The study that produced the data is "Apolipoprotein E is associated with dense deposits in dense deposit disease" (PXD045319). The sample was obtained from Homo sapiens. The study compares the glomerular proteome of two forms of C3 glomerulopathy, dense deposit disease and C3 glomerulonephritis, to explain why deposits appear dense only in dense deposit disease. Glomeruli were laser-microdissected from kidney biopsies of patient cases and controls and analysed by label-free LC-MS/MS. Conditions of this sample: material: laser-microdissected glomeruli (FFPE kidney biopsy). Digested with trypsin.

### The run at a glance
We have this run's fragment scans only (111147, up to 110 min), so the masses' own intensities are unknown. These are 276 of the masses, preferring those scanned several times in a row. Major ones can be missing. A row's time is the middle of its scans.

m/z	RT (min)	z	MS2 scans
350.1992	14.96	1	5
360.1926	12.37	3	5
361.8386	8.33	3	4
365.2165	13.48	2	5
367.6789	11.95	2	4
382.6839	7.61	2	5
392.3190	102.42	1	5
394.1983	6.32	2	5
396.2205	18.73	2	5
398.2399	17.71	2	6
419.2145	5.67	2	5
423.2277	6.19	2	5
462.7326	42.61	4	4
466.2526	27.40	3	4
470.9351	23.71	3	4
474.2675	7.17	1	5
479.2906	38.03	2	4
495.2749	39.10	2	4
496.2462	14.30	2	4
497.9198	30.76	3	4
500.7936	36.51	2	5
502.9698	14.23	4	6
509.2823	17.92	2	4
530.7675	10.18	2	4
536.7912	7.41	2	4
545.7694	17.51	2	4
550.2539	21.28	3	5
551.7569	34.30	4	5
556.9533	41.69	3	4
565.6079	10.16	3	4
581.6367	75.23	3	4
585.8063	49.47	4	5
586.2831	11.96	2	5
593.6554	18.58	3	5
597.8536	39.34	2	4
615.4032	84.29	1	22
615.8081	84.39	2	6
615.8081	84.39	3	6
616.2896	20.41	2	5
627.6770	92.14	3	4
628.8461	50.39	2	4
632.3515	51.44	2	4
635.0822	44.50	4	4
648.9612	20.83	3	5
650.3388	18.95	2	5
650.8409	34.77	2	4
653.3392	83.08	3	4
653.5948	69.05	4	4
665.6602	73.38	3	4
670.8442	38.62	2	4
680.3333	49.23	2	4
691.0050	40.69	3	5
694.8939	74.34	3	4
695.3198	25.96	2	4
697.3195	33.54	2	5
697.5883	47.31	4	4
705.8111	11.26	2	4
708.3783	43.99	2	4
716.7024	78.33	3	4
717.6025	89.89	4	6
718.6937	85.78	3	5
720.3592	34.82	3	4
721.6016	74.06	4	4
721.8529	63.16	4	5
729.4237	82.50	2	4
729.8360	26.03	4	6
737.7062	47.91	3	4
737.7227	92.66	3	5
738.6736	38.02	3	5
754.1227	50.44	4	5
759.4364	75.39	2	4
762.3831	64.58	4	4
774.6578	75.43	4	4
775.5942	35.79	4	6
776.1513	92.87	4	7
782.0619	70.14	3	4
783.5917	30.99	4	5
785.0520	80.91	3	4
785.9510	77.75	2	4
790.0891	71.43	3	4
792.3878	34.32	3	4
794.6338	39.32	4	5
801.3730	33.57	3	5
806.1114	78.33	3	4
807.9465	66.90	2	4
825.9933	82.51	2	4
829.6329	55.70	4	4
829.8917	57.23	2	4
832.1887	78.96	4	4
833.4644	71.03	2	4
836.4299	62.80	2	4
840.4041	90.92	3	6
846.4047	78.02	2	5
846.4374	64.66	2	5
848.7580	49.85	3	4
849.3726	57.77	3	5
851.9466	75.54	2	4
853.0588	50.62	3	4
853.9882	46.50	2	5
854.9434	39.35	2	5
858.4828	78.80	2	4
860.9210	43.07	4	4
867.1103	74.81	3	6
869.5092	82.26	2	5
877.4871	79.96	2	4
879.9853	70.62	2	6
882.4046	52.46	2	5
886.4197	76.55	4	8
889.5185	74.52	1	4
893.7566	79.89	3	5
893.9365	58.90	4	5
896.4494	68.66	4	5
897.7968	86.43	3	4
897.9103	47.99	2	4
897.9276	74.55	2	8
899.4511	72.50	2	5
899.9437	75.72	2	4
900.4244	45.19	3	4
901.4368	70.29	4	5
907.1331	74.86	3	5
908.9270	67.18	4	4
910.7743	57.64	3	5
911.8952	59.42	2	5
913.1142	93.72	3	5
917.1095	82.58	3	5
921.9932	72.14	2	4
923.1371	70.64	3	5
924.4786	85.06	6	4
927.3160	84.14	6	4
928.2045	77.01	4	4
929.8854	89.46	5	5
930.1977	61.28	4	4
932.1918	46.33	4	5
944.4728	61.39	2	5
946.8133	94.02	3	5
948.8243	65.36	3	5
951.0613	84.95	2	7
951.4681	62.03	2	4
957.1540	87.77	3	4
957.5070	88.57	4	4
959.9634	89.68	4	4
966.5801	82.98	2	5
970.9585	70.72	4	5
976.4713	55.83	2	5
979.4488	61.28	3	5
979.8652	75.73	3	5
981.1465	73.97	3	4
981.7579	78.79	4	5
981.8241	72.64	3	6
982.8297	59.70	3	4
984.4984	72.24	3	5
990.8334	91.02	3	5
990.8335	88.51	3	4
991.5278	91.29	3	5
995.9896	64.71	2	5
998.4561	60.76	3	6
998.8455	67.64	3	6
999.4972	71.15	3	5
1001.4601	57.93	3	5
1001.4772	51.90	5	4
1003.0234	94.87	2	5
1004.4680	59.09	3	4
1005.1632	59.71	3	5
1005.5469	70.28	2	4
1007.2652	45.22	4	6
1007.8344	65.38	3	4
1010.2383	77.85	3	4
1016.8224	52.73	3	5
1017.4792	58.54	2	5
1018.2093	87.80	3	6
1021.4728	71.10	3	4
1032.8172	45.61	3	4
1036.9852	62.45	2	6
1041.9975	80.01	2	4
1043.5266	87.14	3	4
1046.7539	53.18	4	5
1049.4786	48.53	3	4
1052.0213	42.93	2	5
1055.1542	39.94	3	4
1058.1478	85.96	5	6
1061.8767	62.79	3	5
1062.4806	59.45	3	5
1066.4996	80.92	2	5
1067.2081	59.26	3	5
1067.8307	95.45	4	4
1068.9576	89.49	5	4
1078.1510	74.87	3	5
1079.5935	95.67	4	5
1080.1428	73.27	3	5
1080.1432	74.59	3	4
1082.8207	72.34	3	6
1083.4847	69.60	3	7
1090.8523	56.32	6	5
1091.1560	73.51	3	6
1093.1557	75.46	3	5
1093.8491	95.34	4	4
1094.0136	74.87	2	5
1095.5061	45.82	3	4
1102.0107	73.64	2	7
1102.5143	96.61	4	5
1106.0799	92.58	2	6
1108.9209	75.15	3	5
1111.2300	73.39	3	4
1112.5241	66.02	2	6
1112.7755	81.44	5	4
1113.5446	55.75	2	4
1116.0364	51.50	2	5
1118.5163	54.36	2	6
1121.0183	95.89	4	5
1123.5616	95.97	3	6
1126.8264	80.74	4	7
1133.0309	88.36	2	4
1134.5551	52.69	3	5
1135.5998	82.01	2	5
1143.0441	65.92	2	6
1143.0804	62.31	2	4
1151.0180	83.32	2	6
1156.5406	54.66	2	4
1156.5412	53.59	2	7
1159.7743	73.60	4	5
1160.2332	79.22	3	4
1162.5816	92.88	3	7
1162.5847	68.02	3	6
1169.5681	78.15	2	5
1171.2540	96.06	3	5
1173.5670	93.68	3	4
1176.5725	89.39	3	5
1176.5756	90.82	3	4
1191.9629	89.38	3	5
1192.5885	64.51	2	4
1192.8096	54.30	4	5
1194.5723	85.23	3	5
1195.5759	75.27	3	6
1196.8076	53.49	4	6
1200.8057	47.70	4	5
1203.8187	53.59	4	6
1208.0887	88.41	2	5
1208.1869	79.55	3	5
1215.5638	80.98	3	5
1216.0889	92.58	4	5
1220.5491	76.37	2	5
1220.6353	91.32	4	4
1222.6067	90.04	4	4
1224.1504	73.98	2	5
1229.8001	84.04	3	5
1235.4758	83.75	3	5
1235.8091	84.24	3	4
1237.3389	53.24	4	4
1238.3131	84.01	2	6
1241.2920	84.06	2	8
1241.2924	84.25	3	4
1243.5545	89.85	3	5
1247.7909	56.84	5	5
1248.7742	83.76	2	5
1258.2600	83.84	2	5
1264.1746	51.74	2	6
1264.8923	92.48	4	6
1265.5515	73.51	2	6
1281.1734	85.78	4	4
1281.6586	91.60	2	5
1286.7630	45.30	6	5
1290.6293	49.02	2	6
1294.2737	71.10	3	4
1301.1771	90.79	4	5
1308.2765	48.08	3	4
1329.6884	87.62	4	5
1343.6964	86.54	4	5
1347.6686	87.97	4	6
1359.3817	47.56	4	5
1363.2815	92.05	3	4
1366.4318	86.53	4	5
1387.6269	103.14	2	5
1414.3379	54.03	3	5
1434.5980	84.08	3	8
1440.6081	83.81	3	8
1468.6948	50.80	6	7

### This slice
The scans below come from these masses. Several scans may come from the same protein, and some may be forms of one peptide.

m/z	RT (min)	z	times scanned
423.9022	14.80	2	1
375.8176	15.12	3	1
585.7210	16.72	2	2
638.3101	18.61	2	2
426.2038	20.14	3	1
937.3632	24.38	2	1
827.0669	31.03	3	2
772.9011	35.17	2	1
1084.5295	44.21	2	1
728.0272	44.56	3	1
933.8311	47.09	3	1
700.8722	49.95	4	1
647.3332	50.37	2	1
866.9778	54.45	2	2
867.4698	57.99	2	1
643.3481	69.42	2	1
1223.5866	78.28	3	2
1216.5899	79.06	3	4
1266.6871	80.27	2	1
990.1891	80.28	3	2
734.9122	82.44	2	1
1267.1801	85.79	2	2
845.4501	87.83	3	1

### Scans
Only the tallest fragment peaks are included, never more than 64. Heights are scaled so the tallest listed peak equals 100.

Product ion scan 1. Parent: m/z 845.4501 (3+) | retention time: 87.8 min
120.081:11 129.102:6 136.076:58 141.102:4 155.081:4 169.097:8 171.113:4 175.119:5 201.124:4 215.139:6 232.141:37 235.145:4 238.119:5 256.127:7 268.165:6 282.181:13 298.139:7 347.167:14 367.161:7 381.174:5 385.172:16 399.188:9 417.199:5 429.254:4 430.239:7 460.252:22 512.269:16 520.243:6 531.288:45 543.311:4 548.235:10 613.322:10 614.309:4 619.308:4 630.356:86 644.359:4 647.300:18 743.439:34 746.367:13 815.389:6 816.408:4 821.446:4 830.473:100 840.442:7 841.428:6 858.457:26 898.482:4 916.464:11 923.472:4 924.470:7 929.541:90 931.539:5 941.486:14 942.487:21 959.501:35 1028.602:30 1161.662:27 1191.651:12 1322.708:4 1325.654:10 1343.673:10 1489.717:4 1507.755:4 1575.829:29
Potential peptides:
1. N(deam)SITLTNLTPGTEYVVSIVALN(deam)GR (confidence 95%)
From: Fibronectin (FN1, P02751)
Fragment assignments: 136.076: imm. Y, 155.081: int(PG), 171.113: int(VA), 175.119: y1, 201.124: int(SI), 215.139: int(IT), 232.141: y2, 238.119: int(TPG-18), 256.127: int(TPG), 298.139: b3-18, 347.167: y3, 385.172: int(PGTE), 399.188: b4-18, 417.199: b4, 460.252: y4, 512.269: b5-18, 531.288: y5, 548.235: int(PGTEY), 613.322: b6-18, 614.309: b6-17, 630.356: y6, 647.300: int(PGTEYV), 743.439: y7, 830.473: y8, 840.442: b8-18, 841.428: b8-17, 858.457: b8, 929.541: y9, 941.486: b9-18, 942.487: b9-17, 959.501: b9, 1028.602: y10, 1325.654: b13-18, 1343.673: b13, 1489.717: b14-17, 1575.829: y15

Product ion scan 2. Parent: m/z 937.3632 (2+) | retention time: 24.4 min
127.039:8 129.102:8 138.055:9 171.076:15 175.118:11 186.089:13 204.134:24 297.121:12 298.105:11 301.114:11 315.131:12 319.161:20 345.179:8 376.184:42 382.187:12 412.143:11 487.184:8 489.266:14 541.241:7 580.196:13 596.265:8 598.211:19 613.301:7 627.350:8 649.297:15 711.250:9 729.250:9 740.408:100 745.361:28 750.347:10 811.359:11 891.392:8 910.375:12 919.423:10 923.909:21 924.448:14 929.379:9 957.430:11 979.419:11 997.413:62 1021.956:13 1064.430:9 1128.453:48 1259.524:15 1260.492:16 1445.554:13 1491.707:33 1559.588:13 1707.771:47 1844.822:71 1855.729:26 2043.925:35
Potential peptides:
1. QGEN(deam)GQMMSC(cam)TC(cam)LGN(deam)GK (confidence 60%)
2. QGENGQ(deam)MMSC(cam)TC(cam)LGN(deam)GK (confidence 35%)
The fragments leave the site open.
From: Fibronectin (FN1, P02751)
Fragment assignments for the first candidate: 129.102: y1-18, 186.089: b2, 204.134: y2, 297.121: b3-18, 298.105: b3-17, 301.114: int(N(deam)GQ), 315.131: b3, 319.161: y3, 376.184: y4, 412.143: b4-18, 487.184: b5, 489.266: y5, 598.211: b6-17, 649.297: y6, 729.250: b7-17, 750.347: y7, 910.375: y8, 997.413: y9, 1128.453: y10, 1559.588: y14

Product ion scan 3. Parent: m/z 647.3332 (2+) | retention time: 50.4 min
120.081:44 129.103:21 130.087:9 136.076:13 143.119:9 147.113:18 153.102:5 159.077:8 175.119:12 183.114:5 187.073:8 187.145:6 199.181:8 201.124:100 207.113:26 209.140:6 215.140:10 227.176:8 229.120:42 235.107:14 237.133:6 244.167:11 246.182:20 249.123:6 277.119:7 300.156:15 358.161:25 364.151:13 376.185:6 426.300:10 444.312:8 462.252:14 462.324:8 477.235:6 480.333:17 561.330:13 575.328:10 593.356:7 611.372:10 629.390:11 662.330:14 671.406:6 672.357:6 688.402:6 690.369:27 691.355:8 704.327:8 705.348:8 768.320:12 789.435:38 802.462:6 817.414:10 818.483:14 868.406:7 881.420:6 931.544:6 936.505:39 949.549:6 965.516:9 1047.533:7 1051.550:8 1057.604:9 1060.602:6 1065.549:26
Potential peptides:
1. DLQ(deam)FVEVTDVK (confidence 99%)
From: Fibronectin (FN1, P02751)
Fragment assignments: 120.081: imm. F, 129.103: y1-18, 130.087: y1-17, 147.113: y1, 201.124: a2, 229.120: b2, 246.182: y2, 249.123: int(Q(deam)F-28), 277.119: int(Q(deam)F), 358.161: b3, 376.185: int(Q(deam)FV), 462.252: y4, 561.330: y5, 672.357: y6-18, 690.369: y6, 789.435: y7, 936.505: y8, 1047.533: y9-18, 1065.549: y9

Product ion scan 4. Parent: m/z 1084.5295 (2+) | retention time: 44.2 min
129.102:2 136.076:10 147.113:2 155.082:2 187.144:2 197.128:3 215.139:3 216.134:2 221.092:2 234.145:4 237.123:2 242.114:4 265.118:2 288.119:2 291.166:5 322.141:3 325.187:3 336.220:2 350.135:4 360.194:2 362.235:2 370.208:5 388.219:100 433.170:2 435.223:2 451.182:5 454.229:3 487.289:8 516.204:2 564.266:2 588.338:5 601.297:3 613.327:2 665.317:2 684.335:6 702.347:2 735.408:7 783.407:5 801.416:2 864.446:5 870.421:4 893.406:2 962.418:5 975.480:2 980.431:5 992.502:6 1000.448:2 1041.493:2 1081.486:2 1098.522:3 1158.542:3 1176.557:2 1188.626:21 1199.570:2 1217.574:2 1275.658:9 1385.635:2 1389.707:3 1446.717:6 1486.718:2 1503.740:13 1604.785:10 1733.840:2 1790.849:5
Potential peptides:
1. ITYGETGGNSPVQEFTVPGSK (confidence 99%)
From: Fibronectin (FN1, P02751)
Fragment assignments: 129.102: y1-18, 136.076: imm. Y, 147.113: y1, 155.082: int(PG), 187.144: a2, 197.128: b2-18, 215.139: b2, 216.134: y2-18, 221.092: int(YG), 234.145: y2, 237.123: int(TY-28), 242.114: int(PGS), 265.118: int(TY), 288.119: int(GET), 291.166: y3, 322.141: int(TYG), 325.187: int(PVQ), 350.135: int(YGE), 360.194: b3-18, 370.208: y4-18, 388.219: y4, 435.223: b4, 451.182: int(TYGE), 454.229: int(PVQE), 487.289: y5, 564.266: b5, 588.338: y6, 601.297: int(PVQEF), 665.317: b6, 702.347: int(PVQEFT), 735.408: y7, 864.446: y8, 893.406: b9, 962.418: b10-18, 975.480: y9-17, 980.431: b10, 992.502: y9, 1158.542: b12-18, 1176.557: b12, 1188.626: y11, 1275.658: y12, 1389.707: y13, 1446.717: y14, 1486.718: y15-17, 1503.740: y15, 1604.785: y16, 1733.840: y17, 1790.849: y18

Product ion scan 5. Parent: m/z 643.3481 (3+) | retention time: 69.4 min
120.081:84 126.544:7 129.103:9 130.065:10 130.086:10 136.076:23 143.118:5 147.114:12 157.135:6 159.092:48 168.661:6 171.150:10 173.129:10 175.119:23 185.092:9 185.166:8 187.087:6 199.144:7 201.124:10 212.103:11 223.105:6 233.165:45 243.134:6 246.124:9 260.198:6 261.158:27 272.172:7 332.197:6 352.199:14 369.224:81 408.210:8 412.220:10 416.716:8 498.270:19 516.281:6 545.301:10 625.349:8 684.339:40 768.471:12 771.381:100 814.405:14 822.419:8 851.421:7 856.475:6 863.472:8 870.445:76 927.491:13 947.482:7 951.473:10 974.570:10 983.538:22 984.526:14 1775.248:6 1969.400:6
Potential peptides:
1. FLATTPNSLLVSWQ(deam)PPR (confidence 99%)
From: Fibronectin (FN1, P02751)
Fragment assignments: 120.081: imm. F, 159.092: imm. W, 173.129: int(SL-28), 175.119: y1, 201.124: int(SL), 212.103: int(PN), 233.165: a2, 261.158: b2, 272.172: y2, 332.197: b3, 352.199: y3-17, 369.224: y3, 412.220: int(PNSL), 498.270: y4, 516.281: b5-18, 684.339: y5, 771.381: y6, 814.405: b8-18, 870.445: y7, 927.491: b9-18, 983.538: y8

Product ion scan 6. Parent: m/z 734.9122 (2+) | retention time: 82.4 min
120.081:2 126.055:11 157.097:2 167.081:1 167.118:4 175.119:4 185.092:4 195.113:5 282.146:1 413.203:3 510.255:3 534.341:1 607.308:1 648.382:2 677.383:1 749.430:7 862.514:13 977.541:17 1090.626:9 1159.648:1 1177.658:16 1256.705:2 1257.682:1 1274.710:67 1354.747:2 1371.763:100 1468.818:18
Potential peptides:
1. PPPSIDLTNFLVR (confidence 99%)
From: Fibronectin (FN1, P02751)
Fragment assignments: 120.081: imm. F, 157.097: int(PS-28), 167.081: int(PS-18), 167.118: a2, 175.119: y1, 185.092: int(PS), 195.113: b2, 282.146: int(PPS), 413.203: int(PSID), 510.255: int(PPSID), 534.341: y4, 607.308: b6, 648.382: y5, 677.383: y12-18^2, 749.430: y6, 862.514: y7, 977.541: y8, 1090.626: y9, 1159.648: y10-18, 1177.658: y10, 1256.705: y11-18, 1257.682: y11-17, 1274.710: y11, 1354.747: y12-17, 1371.763: y12, 1468.818: parent

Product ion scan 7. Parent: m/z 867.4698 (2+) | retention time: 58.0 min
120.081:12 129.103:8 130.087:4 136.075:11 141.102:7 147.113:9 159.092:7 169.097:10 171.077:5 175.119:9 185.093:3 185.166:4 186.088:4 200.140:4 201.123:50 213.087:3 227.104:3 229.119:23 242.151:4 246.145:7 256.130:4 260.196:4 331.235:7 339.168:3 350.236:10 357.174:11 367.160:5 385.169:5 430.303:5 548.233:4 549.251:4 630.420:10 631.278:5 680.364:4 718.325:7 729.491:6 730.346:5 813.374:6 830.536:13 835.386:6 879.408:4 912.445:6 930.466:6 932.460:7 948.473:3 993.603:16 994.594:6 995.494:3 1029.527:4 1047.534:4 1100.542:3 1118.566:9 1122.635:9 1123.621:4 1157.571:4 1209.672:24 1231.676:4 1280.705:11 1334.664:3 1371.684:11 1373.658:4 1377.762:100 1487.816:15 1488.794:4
Potential peptides:
1. N(deam)LQPASEYTVSLVAIK (confidence 95%)
From: Fibronectin (FN1, P02751)
Fragment assignments: 129.103: y1-18, 130.087: y1-17, 136.075: imm. Y, 141.102: int(PA-28), 147.113: y1, 169.097: int(PA), 201.123: a2, 229.119: b2, 242.151: int(LQ), 256.130: int(PAS), 260.196: y2, 331.235: y3, 339.168: b3-18, 357.174: b3, 430.303: y4, 548.233: int(PASEY), 630.420: y6, 729.491: y7, 830.536: y8, 993.603: y9, 1122.635: y10, 1209.672: y11, 1280.705: y12, 1377.762: y13, 1487.816: y14-18, 1488.794: y14-17

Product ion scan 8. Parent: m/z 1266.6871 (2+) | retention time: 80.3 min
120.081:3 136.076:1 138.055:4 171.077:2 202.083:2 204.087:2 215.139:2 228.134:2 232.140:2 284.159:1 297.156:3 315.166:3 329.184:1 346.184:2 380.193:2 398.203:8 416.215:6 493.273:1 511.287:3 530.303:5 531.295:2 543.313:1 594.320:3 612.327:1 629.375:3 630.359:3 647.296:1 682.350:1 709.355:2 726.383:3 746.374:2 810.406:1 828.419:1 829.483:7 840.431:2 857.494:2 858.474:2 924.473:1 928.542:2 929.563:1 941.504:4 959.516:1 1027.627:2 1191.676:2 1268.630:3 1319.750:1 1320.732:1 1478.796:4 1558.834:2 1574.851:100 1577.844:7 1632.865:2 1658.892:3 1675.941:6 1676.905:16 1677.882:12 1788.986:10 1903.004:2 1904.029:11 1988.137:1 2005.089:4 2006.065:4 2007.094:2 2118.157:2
Potential peptides:
1. NSITLTNLTPGTEYVVSIVALNGR (confidence 99%)
From: Fibronectin (FN1, P02751)
Fragment assignments: 136.076: imm. Y, 202.083: b2, 215.139: int(IT), 228.134: int(NL), 232.140: y2, 297.156: b3-18, 315.166: b3, 329.184: int(LTN), 346.184: y3, 398.203: b4-18, 416.215: b4, 511.287: b5-18, 530.303: y5, 612.327: b6-18, 629.375: y6, 726.383: b7-18, 829.483: y8, 840.431: b8-17, 928.542: y9, 941.504: b9-17, 1027.627: y10, 1319.750: y12, 1574.851: y15, 1658.892: y16-17, 1788.986: y17, 1903.004: y18, 1904.029: b18

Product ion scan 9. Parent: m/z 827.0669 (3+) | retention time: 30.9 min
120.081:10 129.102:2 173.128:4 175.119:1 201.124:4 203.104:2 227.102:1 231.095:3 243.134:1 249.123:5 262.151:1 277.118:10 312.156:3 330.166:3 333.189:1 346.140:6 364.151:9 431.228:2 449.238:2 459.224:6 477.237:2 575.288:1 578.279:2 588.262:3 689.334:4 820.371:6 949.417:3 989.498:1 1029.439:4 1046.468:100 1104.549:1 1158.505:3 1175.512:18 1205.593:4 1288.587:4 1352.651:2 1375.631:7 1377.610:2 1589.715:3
Potential peptides:
1. TEIDKP(ox)SQMQ(deam)VTDVQDNSISVK (confidence 40%)
2. TEIDKPSQ(deam)M(ox)QVTDVQDNSISVK (confidence 25%)
3. TEIDKPSQM(ox)Q(deam)VTDVQDNSISVK (confidence 20%)
The fragments leave the site open.
From: Fibronectin (FN1, P02751)
Fragment assignments for the first candidate: 129.102: y1-18, 173.128: int(VT-28), 201.124: int(VT), 203.104: a2, 231.095: b2, 243.134: int(EI), 330.166: int(Q(deam)VT), 588.262: b10^2, 1029.439: b9-17, 1046.468: b9, 1104.549: y10, 1158.505: b10-17, 1175.512: b10, 1205.593: y11, 1375.631: b12, 1589.715: b14

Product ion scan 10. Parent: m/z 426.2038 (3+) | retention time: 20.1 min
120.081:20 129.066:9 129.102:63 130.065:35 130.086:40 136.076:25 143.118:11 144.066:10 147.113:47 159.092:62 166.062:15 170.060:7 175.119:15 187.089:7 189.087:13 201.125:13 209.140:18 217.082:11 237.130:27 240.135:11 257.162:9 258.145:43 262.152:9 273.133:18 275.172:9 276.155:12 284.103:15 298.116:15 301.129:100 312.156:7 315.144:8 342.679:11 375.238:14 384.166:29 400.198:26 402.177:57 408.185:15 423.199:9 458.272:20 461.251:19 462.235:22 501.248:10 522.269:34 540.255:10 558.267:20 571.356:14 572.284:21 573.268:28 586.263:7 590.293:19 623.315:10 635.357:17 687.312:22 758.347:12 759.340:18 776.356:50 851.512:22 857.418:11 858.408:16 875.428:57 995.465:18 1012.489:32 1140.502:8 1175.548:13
Potential peptides:
1. TYHVGEQ(deam)WQK (confidence 45%)
2. TYHVGEQWQ(deam)K (confidence 40%)
The fragments leave the site open.
From: Fibronectin (FN1, P02751)
Fragment assignments for the first candidate: 129.102: y1-18, 130.086: y1-17, 136.076: imm. Y, 147.113: y1, 159.092: imm. W, 257.162: y2-18, 258.145: y2-17, 273.133: int(YH-28), 275.172: y2, 301.129: int(YH), 315.144: int(WQ), 384.166: b3-18, 400.198: int(YHV), 402.177: b3, 423.199: int(HVGE), 461.251: y3, 501.248: b4, 540.255: b5-18, 558.267: b5, 572.284: y4-18, 573.268: y4-17, 590.293: y4, 687.312: b6, 758.347: y6-18, 759.340: y6-17, 776.356: y6, 857.418: y7-18, 858.408: y7-17, 875.428: y7, 995.465: y8-17, 1012.489: y8, 1175.548: y9

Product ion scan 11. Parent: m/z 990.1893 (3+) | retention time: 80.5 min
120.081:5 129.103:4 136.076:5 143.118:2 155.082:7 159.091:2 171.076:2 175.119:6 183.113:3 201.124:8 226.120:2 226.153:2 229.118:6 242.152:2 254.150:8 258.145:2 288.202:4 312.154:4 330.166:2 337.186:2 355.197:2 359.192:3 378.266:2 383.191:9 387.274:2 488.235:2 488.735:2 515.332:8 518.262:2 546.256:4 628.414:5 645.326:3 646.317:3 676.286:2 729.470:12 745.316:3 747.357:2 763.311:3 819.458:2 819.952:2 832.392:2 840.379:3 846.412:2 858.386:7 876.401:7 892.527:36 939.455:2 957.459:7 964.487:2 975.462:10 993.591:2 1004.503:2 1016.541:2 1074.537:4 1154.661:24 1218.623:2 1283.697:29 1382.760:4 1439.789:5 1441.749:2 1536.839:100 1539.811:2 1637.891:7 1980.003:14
Potential peptides:
1. EVTSDSGSIVVSGLTPGVEYVYTIQVLR (confidence 99%)
From: Fibronectin (FN1, P02751)
Fragment assignments: 136.076: imm. Y, 155.082: int(PG), 175.119: y1, 201.124: a2, 229.118: b2, 242.152: int(IQ), 254.150: int(PGV), 258.145: int(GSI), 288.202: y2, 312.154: b3-18, 330.166: b3, 355.197: int(TPGV), 359.192: int(SGLT), 383.191: int(PGVE), 387.274: y3, 515.332: y4, 546.256: int(PGVEY), 628.414: y5, 645.326: int(PGVEYV), 676.286: b7, 729.470: y6, 763.311: b8, 819.458: y14^2, 858.386: b9-18, 876.401: b9, 892.527: y7, 957.459: b10-18, 975.462: b10, 1074.537: b11, 1154.661: y9, 1283.697: y10, 1382.760: y11, 1439.789: y12, 1536.839: y13, 1637.891: y14

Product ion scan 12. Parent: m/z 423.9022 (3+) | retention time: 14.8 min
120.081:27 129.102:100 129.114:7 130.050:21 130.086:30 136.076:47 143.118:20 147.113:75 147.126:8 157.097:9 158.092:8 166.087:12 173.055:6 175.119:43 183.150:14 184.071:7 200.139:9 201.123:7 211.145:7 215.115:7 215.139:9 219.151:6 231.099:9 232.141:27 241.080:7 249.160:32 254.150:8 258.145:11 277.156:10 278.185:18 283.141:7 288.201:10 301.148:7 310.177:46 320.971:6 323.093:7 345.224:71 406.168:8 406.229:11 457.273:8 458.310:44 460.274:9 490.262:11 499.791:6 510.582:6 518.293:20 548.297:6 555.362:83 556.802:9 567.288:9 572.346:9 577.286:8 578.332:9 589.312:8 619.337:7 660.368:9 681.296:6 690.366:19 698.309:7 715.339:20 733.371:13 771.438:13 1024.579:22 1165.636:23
Potential peptides:
1. NNQK(me)SEPLIGR (confidence 90%)
From: Fibronectin (FN1, P02751)
Fragment assignments: 129.114: imm. R, 158.092: y1-17, 175.119: y1, 215.115: y2-17, 232.141: y2, 278.185: y5^2, 345.224: y3, 457.273: y8^2, 458.310: y4, 548.297: b10^2, 555.362: y5, 578.332: y10^2, 698.309: b6-17, 715.339: b6, 771.438: y7, 1024.579: y9-17

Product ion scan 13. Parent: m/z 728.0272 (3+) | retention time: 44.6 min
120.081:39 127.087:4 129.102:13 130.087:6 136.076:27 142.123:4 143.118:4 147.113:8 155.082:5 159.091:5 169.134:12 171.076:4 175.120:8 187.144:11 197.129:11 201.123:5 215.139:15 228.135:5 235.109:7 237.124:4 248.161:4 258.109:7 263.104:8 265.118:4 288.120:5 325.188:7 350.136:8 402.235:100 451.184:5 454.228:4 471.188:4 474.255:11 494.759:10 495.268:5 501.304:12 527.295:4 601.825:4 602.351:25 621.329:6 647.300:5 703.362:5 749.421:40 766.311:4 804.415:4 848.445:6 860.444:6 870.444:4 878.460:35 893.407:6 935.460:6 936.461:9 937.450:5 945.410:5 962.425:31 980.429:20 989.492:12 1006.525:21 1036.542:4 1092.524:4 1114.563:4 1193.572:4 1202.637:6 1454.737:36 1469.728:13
Potential peptides: unknown

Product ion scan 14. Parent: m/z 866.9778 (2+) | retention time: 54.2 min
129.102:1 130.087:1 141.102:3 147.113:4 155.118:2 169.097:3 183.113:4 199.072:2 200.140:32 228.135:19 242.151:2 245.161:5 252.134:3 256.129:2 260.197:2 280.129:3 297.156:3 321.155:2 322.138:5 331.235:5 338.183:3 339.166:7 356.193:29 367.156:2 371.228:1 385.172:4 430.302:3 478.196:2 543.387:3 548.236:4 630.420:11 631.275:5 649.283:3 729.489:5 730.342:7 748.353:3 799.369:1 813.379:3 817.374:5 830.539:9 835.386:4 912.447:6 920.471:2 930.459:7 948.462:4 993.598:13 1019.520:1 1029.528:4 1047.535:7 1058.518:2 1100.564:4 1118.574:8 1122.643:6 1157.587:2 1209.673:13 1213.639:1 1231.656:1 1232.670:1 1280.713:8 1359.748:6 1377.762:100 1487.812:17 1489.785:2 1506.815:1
Compared with scan 7, the neutral mass is about 0.98 Da lighter. Recurring here: scan 7's y6, y7, y8, y9, y10, y11, y12 and y13. Shifted by that mass: scan 7's b2 to 228.135, b3 to 356.193.
Potential peptides:
1. NLQPASEYTVSLVAIK (confidence 99%)
From: Fibronectin (FN1, P02751)
Fragment assignments: 129.102: y1-18, 130.087: y1-17, 141.102: int(PA-28), 147.113: y1, 169.097: int(PA), 200.140: a2, 228.135: b2, 242.151: int(LQ), 256.129: int(PAS), 260.197: y2, 297.156: int(QPA), 331.235: y3, 338.183: b3-18, 339.166: b3-17, 356.193: b3, 371.228: int(SLVA), 385.172: int(PASE), 430.302: y4, 543.387: y5, 548.236: int(PASEY), 630.420: y6, 649.283: int(PASEYT), 729.489: y7, 830.539: y8, 993.598: y9, 1122.643: y10, 1209.673: y11, 1280.713: y12, 1359.748: y13-18, 1377.762: y13, 1487.812: y14-18

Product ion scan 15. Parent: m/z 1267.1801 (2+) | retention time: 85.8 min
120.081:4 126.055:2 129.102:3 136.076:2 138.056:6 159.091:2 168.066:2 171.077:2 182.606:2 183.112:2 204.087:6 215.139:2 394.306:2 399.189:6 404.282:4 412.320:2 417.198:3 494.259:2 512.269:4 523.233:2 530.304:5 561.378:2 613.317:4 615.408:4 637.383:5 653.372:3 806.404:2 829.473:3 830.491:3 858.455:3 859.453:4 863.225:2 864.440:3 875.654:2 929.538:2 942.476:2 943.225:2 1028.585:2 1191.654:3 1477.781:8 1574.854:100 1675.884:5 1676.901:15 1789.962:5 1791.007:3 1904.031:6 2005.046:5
Against scan 1, this peptide measures about 0.98 Da lighter. The peaks in common include scan 1's b4 and b8. Shifted by that mass: scan 1's y5 to 530.304, y15 to 1574.854.
Potential peptides:
1. N(deam)SITLTNLTPGTEYVVSIVALNGR (confidence 65%)
2. NSITLTN(deam)LTPGTEYVVSIVALNGR (confidence 10%)
3. anything else (confidence 25%)
The fragments leave the site open.
From: Fibronectin (FN1, P02751), if the peptide is right
Fragment assignments for the first candidate: 136.076: imm. Y, 215.139: int(IT), 399.189: b4-18, 417.198: b4, 512.269: b5-18, 530.304: y5, 613.317: b6-18, 858.455: b8, 942.476: b9-17, 1477.781: y14, 1574.854: y15, 1675.884: y16

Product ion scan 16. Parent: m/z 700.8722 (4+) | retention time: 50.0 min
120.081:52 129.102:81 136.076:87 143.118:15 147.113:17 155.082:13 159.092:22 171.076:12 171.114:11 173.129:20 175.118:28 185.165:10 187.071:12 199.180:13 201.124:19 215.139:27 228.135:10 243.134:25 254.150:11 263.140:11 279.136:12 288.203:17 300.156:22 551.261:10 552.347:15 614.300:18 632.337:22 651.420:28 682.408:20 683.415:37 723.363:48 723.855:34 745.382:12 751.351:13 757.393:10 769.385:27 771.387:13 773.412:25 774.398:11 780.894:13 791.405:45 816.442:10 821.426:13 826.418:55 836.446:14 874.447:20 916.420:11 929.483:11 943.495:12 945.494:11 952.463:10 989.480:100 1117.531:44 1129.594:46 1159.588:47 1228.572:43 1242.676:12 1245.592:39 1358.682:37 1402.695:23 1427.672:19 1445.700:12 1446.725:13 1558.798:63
Potential peptides:
1. GLKPGVVYEGQ(deam)LISIQQYGHQEVTR (confidence 95%)
From: Fibronectin (FN1, P02751)
Fragment assignments: 136.076: imm. Y, 143.118: a2, 155.082: int(PG), 171.114: b2, 173.129: int(IS-28), 175.118: y1, 187.071: int(EG), 201.124: int(IS), 215.139: int(Q(deam)L-28), 243.134: int(Q(deam)L), 254.150: int(PGV), 263.140: int(VY), 300.156: int(GQ(deam)L), 552.347: b6, 614.300: y10-18^2, 632.337: y5, 651.420: b7, 723.363: y12^2, 769.385: y6, 771.387: y13-17^2, 826.418: y7, 836.446: y14^2, 929.483: y16^2, 989.480: y8, 1117.531: y9, 1129.594: b11, 1228.572: y10-17, 1242.676: b12, 1245.592: y10, 1358.682: y11, 1445.700: y12, 1558.798: y13

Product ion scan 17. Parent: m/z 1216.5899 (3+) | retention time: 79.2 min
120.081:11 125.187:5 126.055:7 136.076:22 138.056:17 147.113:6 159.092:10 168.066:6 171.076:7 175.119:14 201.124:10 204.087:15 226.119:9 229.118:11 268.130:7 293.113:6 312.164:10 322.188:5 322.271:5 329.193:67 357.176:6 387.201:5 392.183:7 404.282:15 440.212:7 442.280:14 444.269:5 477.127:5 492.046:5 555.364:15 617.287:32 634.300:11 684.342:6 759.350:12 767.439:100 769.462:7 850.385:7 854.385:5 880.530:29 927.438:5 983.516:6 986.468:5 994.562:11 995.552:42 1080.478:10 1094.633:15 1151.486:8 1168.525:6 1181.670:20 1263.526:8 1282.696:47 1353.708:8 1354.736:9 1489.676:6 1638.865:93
Potential peptides:
1. VEYELSEEGDEPQYLDLPSTATSVN(deam)IPDLLPGR (confidence 99%)
From: Fibronectin (FN1, P02751)
Fragment assignments: 136.076: imm. Y, 175.119: y1, 201.124: a2, 226.119: int(PQ), 229.118: b2, 293.113: int(EY), 312.164: y3-17, 329.193: y3, 357.176: int(PSTA), 392.183: b3, 442.280: y4, 555.364: y5, 634.300: b5, 767.439: y7, 850.385: b7, 880.530: y8, 995.552: y9, 1094.633: y10, 1151.486: b10, 1181.670: y11, 1282.696: y12, 1638.865: y16

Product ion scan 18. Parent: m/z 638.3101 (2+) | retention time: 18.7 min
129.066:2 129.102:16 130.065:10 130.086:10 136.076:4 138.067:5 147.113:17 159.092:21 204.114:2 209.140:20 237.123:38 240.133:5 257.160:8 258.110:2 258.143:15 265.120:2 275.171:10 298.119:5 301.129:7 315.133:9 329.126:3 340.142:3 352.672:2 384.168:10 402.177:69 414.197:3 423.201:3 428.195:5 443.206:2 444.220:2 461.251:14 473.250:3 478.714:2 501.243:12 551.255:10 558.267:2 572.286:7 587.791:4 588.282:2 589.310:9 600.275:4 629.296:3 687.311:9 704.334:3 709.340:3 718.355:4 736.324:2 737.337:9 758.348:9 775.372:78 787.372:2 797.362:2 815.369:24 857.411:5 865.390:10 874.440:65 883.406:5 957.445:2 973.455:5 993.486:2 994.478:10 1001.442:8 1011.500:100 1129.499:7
Potential peptides:
1. TYHVGEQWQK (confidence 99%)
From: Fibronectin (FN1, P02751)
Fragment assignments: 129.102: y1-18, 130.086: y1-17, 136.076: imm. Y, 147.113: y1, 159.092: imm. W, 237.123: a2, 257.160: y2-18, 258.110: int(EQ), 258.143: y2-17, 265.120: b2, 275.171: y2, 301.129: int(YH), 384.168: b3-18, 402.177: b3, 414.197: int(VGEQ), 423.201: int(HVGE), 443.206: int(QWQ), 444.220: y3-17, 461.251: y3, 473.250: a4, 501.243: b4, 558.267: b5, 572.286: y4-17, 587.791: y9^2, 589.310: y4, 687.311: b6, 718.355: y5, 758.348: y6-17, 775.372: y6, 787.372: a7, 797.362: b7-18, 815.369: b7, 857.411: y7-17, 874.440: y7, 973.455: a8, 993.486: y8-18, 994.478: y8-17, 1001.442: b8, 1011.500: y8, 1129.499: b9

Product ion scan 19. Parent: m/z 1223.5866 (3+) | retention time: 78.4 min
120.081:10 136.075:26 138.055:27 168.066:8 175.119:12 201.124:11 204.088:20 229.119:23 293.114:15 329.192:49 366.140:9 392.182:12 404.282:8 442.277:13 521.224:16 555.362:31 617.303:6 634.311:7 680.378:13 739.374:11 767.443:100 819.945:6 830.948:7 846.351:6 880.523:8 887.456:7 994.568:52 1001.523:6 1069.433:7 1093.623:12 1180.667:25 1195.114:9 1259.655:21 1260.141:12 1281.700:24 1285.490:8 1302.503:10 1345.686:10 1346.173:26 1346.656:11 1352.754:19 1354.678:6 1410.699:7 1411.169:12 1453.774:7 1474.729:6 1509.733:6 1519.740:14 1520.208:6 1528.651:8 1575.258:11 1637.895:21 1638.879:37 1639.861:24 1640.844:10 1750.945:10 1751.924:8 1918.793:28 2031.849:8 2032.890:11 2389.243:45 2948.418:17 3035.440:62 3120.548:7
Compared with scan 17, the neutral mass is about 20.99 Da heavier. The peaks in common include scan 17's b3, b5, y1, y3, y4, y5, y7 and y8.
Potential peptides:
1. VEYELSEEGDEPQYLDLPSTATSVNIPDLLPGR, carrying a sodium ion in place of a proton (+21.982 Da) at an undetermined site (confidence 90%)
From: Fibronectin (FN1, P02751)
Fragment assignments: 136.075: imm. Y, 175.119: y1, 201.124: a2, 229.119: b2, 293.114: int(EY), 329.192: y3, 392.182: b3, 442.277: y4, 521.224: b4, 555.362: y5, 634.311: b5, 767.443: y7, 880.523: y8, 994.568: y9, 1093.623: y10, 1180.667: y11, 1195.114: y22^2, 1259.655: y23^2, 1281.700: y12, 1345.686: y25^2, 1352.754: y13, 1474.729: y27^2, 1509.733: y28-17^2, 1637.895: y16, 1750.945: y17, 1918.793: b16, 2031.849: b17, 2389.243: y22, 2948.418: y27, 3035.440: y28

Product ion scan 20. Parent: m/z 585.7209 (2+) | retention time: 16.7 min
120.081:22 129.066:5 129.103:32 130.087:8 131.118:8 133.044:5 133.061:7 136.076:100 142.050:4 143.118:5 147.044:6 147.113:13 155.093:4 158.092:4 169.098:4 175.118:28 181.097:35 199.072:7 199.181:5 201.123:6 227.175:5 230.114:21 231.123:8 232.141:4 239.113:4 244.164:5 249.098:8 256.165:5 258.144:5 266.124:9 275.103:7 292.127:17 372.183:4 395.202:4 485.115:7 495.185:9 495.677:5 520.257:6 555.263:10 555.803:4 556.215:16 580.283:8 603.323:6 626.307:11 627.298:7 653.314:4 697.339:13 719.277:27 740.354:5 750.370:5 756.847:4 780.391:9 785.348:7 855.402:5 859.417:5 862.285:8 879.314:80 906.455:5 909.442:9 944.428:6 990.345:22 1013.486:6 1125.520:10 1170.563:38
Potential peptides: no confident match

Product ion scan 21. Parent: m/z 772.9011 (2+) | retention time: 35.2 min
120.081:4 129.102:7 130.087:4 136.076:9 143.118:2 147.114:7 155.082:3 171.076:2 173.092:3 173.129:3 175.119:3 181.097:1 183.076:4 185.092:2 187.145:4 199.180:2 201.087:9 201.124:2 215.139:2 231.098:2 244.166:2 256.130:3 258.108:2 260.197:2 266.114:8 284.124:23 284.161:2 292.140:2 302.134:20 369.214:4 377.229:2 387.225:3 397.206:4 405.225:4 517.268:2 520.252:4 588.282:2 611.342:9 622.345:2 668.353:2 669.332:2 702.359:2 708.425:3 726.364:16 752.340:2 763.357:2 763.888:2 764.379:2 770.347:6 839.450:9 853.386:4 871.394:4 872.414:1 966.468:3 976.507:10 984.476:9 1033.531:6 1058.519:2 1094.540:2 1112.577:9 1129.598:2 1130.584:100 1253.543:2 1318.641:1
Potential peptides:
1. EATIPGHLN(deam)SYTIK (confidence 99%)
From: Fibronectin (FN1, P02751)
Fragment assignments: 129.102: y1-18, 130.087: y1-17, 136.076: imm. Y, 147.114: y1, 155.082: int(PG), 173.092: a2, 183.076: b2-18, 187.145: int(TI-28), 201.087: b2, 215.139: int(TI), 260.197: y2, 284.124: b3-18, 292.140: int(PGH), 302.134: b3, 369.214: int(TIPG), 397.206: b4-18, 405.225: int(IPGH), 517.268: y9^2, 520.252: int(PGHLN(deam)), 611.342: y5, 622.345: y11^2, 726.364: y6, 763.888: parent-18^2, 764.379: parent-17^2, 839.450: y7, 976.507: y8, 1033.531: y9, 1112.577: y10-18, 1130.584: y10

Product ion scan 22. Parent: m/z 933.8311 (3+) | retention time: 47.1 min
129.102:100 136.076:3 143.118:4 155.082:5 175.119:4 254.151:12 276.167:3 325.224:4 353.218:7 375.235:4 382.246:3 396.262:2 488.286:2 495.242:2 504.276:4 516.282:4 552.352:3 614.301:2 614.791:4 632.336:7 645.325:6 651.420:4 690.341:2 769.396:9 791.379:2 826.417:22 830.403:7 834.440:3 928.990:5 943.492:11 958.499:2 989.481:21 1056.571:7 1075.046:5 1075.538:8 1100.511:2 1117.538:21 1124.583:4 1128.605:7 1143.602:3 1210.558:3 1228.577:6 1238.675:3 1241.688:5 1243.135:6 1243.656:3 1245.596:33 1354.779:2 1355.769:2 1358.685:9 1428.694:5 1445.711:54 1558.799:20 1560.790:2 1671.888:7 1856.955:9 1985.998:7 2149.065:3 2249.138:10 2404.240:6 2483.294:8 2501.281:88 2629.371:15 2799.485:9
Relative to scan 16, this peptide measures about 0.99 Da lighter. Recurring here: scan 16's y6, y7, y8, y9, y10, y11, y12 and y13. Moved by the same mass, divided by the ion's charge: that scan's b11 to 1128.605, b12 to 1241.688, y16^2 to 928.990.
Potential peptides:
1. GLKPGVVYEGQLISIQQYGHQEVTR (confidence 99%)
From: Fibronectin (FN1, P02751)
Fragment assignments: 136.076: imm. Y, 143.118: a2, 155.082: int(PG), 175.119: y1, 254.151: int(PGV), 276.167: y2, 353.218: int(PGVV), 375.235: y3, 382.246: int(KPGV), 396.262: b4, 495.242: y8^2, 504.276: y4, 516.282: int(PGVVY), 552.352: b6, 614.301: y10-18^2, 614.791: y10-17^2, 632.336: y5, 645.325: int(PGVVYE), 651.420: b7, 769.396: y6, 826.417: y7, 928.990: y16^2, 989.481: y8, 1075.046: y18^2, 1100.511: y9-17, 1117.538: y9, 1128.605: b11, 1228.577: y10-17, 1241.688: b12, 1245.596: y10, 1354.779: b13, 1358.685: y11, 1428.694: y12-17, 1445.711: y12, 1558.799: y13, 1671.888: y14, 1856.955: y16, 1985.998: y17, 2149.065: y18, 2404.240: y21, 2501.281: y22, 2629.371: y23, 2799.485: parent

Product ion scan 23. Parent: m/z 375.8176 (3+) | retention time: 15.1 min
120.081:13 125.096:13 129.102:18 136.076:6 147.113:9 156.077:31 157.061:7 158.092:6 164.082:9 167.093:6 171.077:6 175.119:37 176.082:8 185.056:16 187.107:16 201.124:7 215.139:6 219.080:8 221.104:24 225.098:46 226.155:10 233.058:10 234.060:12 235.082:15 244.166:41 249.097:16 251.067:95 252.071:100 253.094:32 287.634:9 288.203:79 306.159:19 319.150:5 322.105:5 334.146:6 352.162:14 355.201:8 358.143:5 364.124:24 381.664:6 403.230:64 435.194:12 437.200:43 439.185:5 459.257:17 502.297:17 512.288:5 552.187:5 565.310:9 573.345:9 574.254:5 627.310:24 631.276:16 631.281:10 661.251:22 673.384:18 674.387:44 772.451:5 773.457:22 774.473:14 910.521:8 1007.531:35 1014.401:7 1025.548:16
Potential peptides:
1. (pyro)-QHDMGHMMR (confidence 99%)
From: Fibronectin (FN1, P02751)
Fragment assignments: 158.092: y1-17, 175.119: y1, 221.104: a2, 249.097: b2, 287.634: y4^2, 306.159: y2, 364.124: b3, 381.664: y6^2, 437.200: y3, 552.187: b5, 574.254: y4, 631.281: y5, 1014.401: y8

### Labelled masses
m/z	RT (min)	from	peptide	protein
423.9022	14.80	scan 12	NNQK(me)SEPLIGR	FN1
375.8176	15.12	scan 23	(pyro)-QHDMGHMMR	FN1
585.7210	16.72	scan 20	unassigned	-
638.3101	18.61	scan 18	TYHVGEQWQK	FN1
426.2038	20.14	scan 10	TYHVGEQ(deam)WQK (site uncertain)	FN1
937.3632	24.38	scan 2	QGEN(deam)GQMMSC(cam)TC(cam)LGN(deam)GK (site uncertain)	FN1
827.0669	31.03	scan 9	TEIDKP(ox)SQMQ(deam)VTDVQDNSISVK (site uncertain)	FN1
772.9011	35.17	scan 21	EATIPGHLN(deam)SYTIK	FN1
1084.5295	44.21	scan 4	ITYGETGGNSPVQEFTVPGSK	FN1
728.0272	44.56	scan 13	unassigned	-
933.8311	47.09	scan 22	GLKPGVVYEGQLISIQQYGHQEVTR	FN1
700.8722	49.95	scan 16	GLKPGVVYEGQ(deam)LISIQQYGHQEVTR	FN1
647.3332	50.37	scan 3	DLQ(deam)FVEVTDVK	FN1
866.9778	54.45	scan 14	NLQPASEYTVSLVAIK	FN1
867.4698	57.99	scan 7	N(deam)LQPASEYTVSLVAIK	FN1
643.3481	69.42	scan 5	FLATTPNSLLVSWQ(deam)PPR	FN1
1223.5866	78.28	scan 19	VEYELSEEGDEPQYLDLPSTATSVNIPDLLPGR with a sodium ion in place of a proton (+21.982 Da) (unlocalised)	FN1
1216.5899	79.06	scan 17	VEYELSEEGDEPQYLDLPSTATSVN(deam)IPDLLPGR	FN1
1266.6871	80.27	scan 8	NSITLTNLTPGTEYVVSIVALNGR	FN1
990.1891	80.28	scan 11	EVTSDSGSIVVSGLTPGVEYVYTIQVLR	FN1
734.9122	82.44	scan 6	PPPSIDLTNFLVR	FN1
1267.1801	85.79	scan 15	N(deam)SITLTNLTPGTEYVVSIVALNGR (uncertain)	FN1, if the peptide is right
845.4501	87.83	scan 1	N(deam)SITLTNLTPGTEYVVSIVALN(deam)GR	FN1

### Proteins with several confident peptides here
- Scans 1, 2, 3, 4, 5, 6, 7, 8, 9, 10, 11, 12, 14, 16, 17, 18, 19, 21, 22 and 23: 15 peptides of Fibronectin (FN1, P02751). These scans cover residues 487-495, 656-694, 752-784, 912-922, 1055-1070, 1130-1157, 1380-1392, 1502-1525, 1571-1591, 1631-1652, 2002-2018, 2069-2079, 2358-2374 and 2392-2401 of its 2477 residues. Scan 15 may belong here too.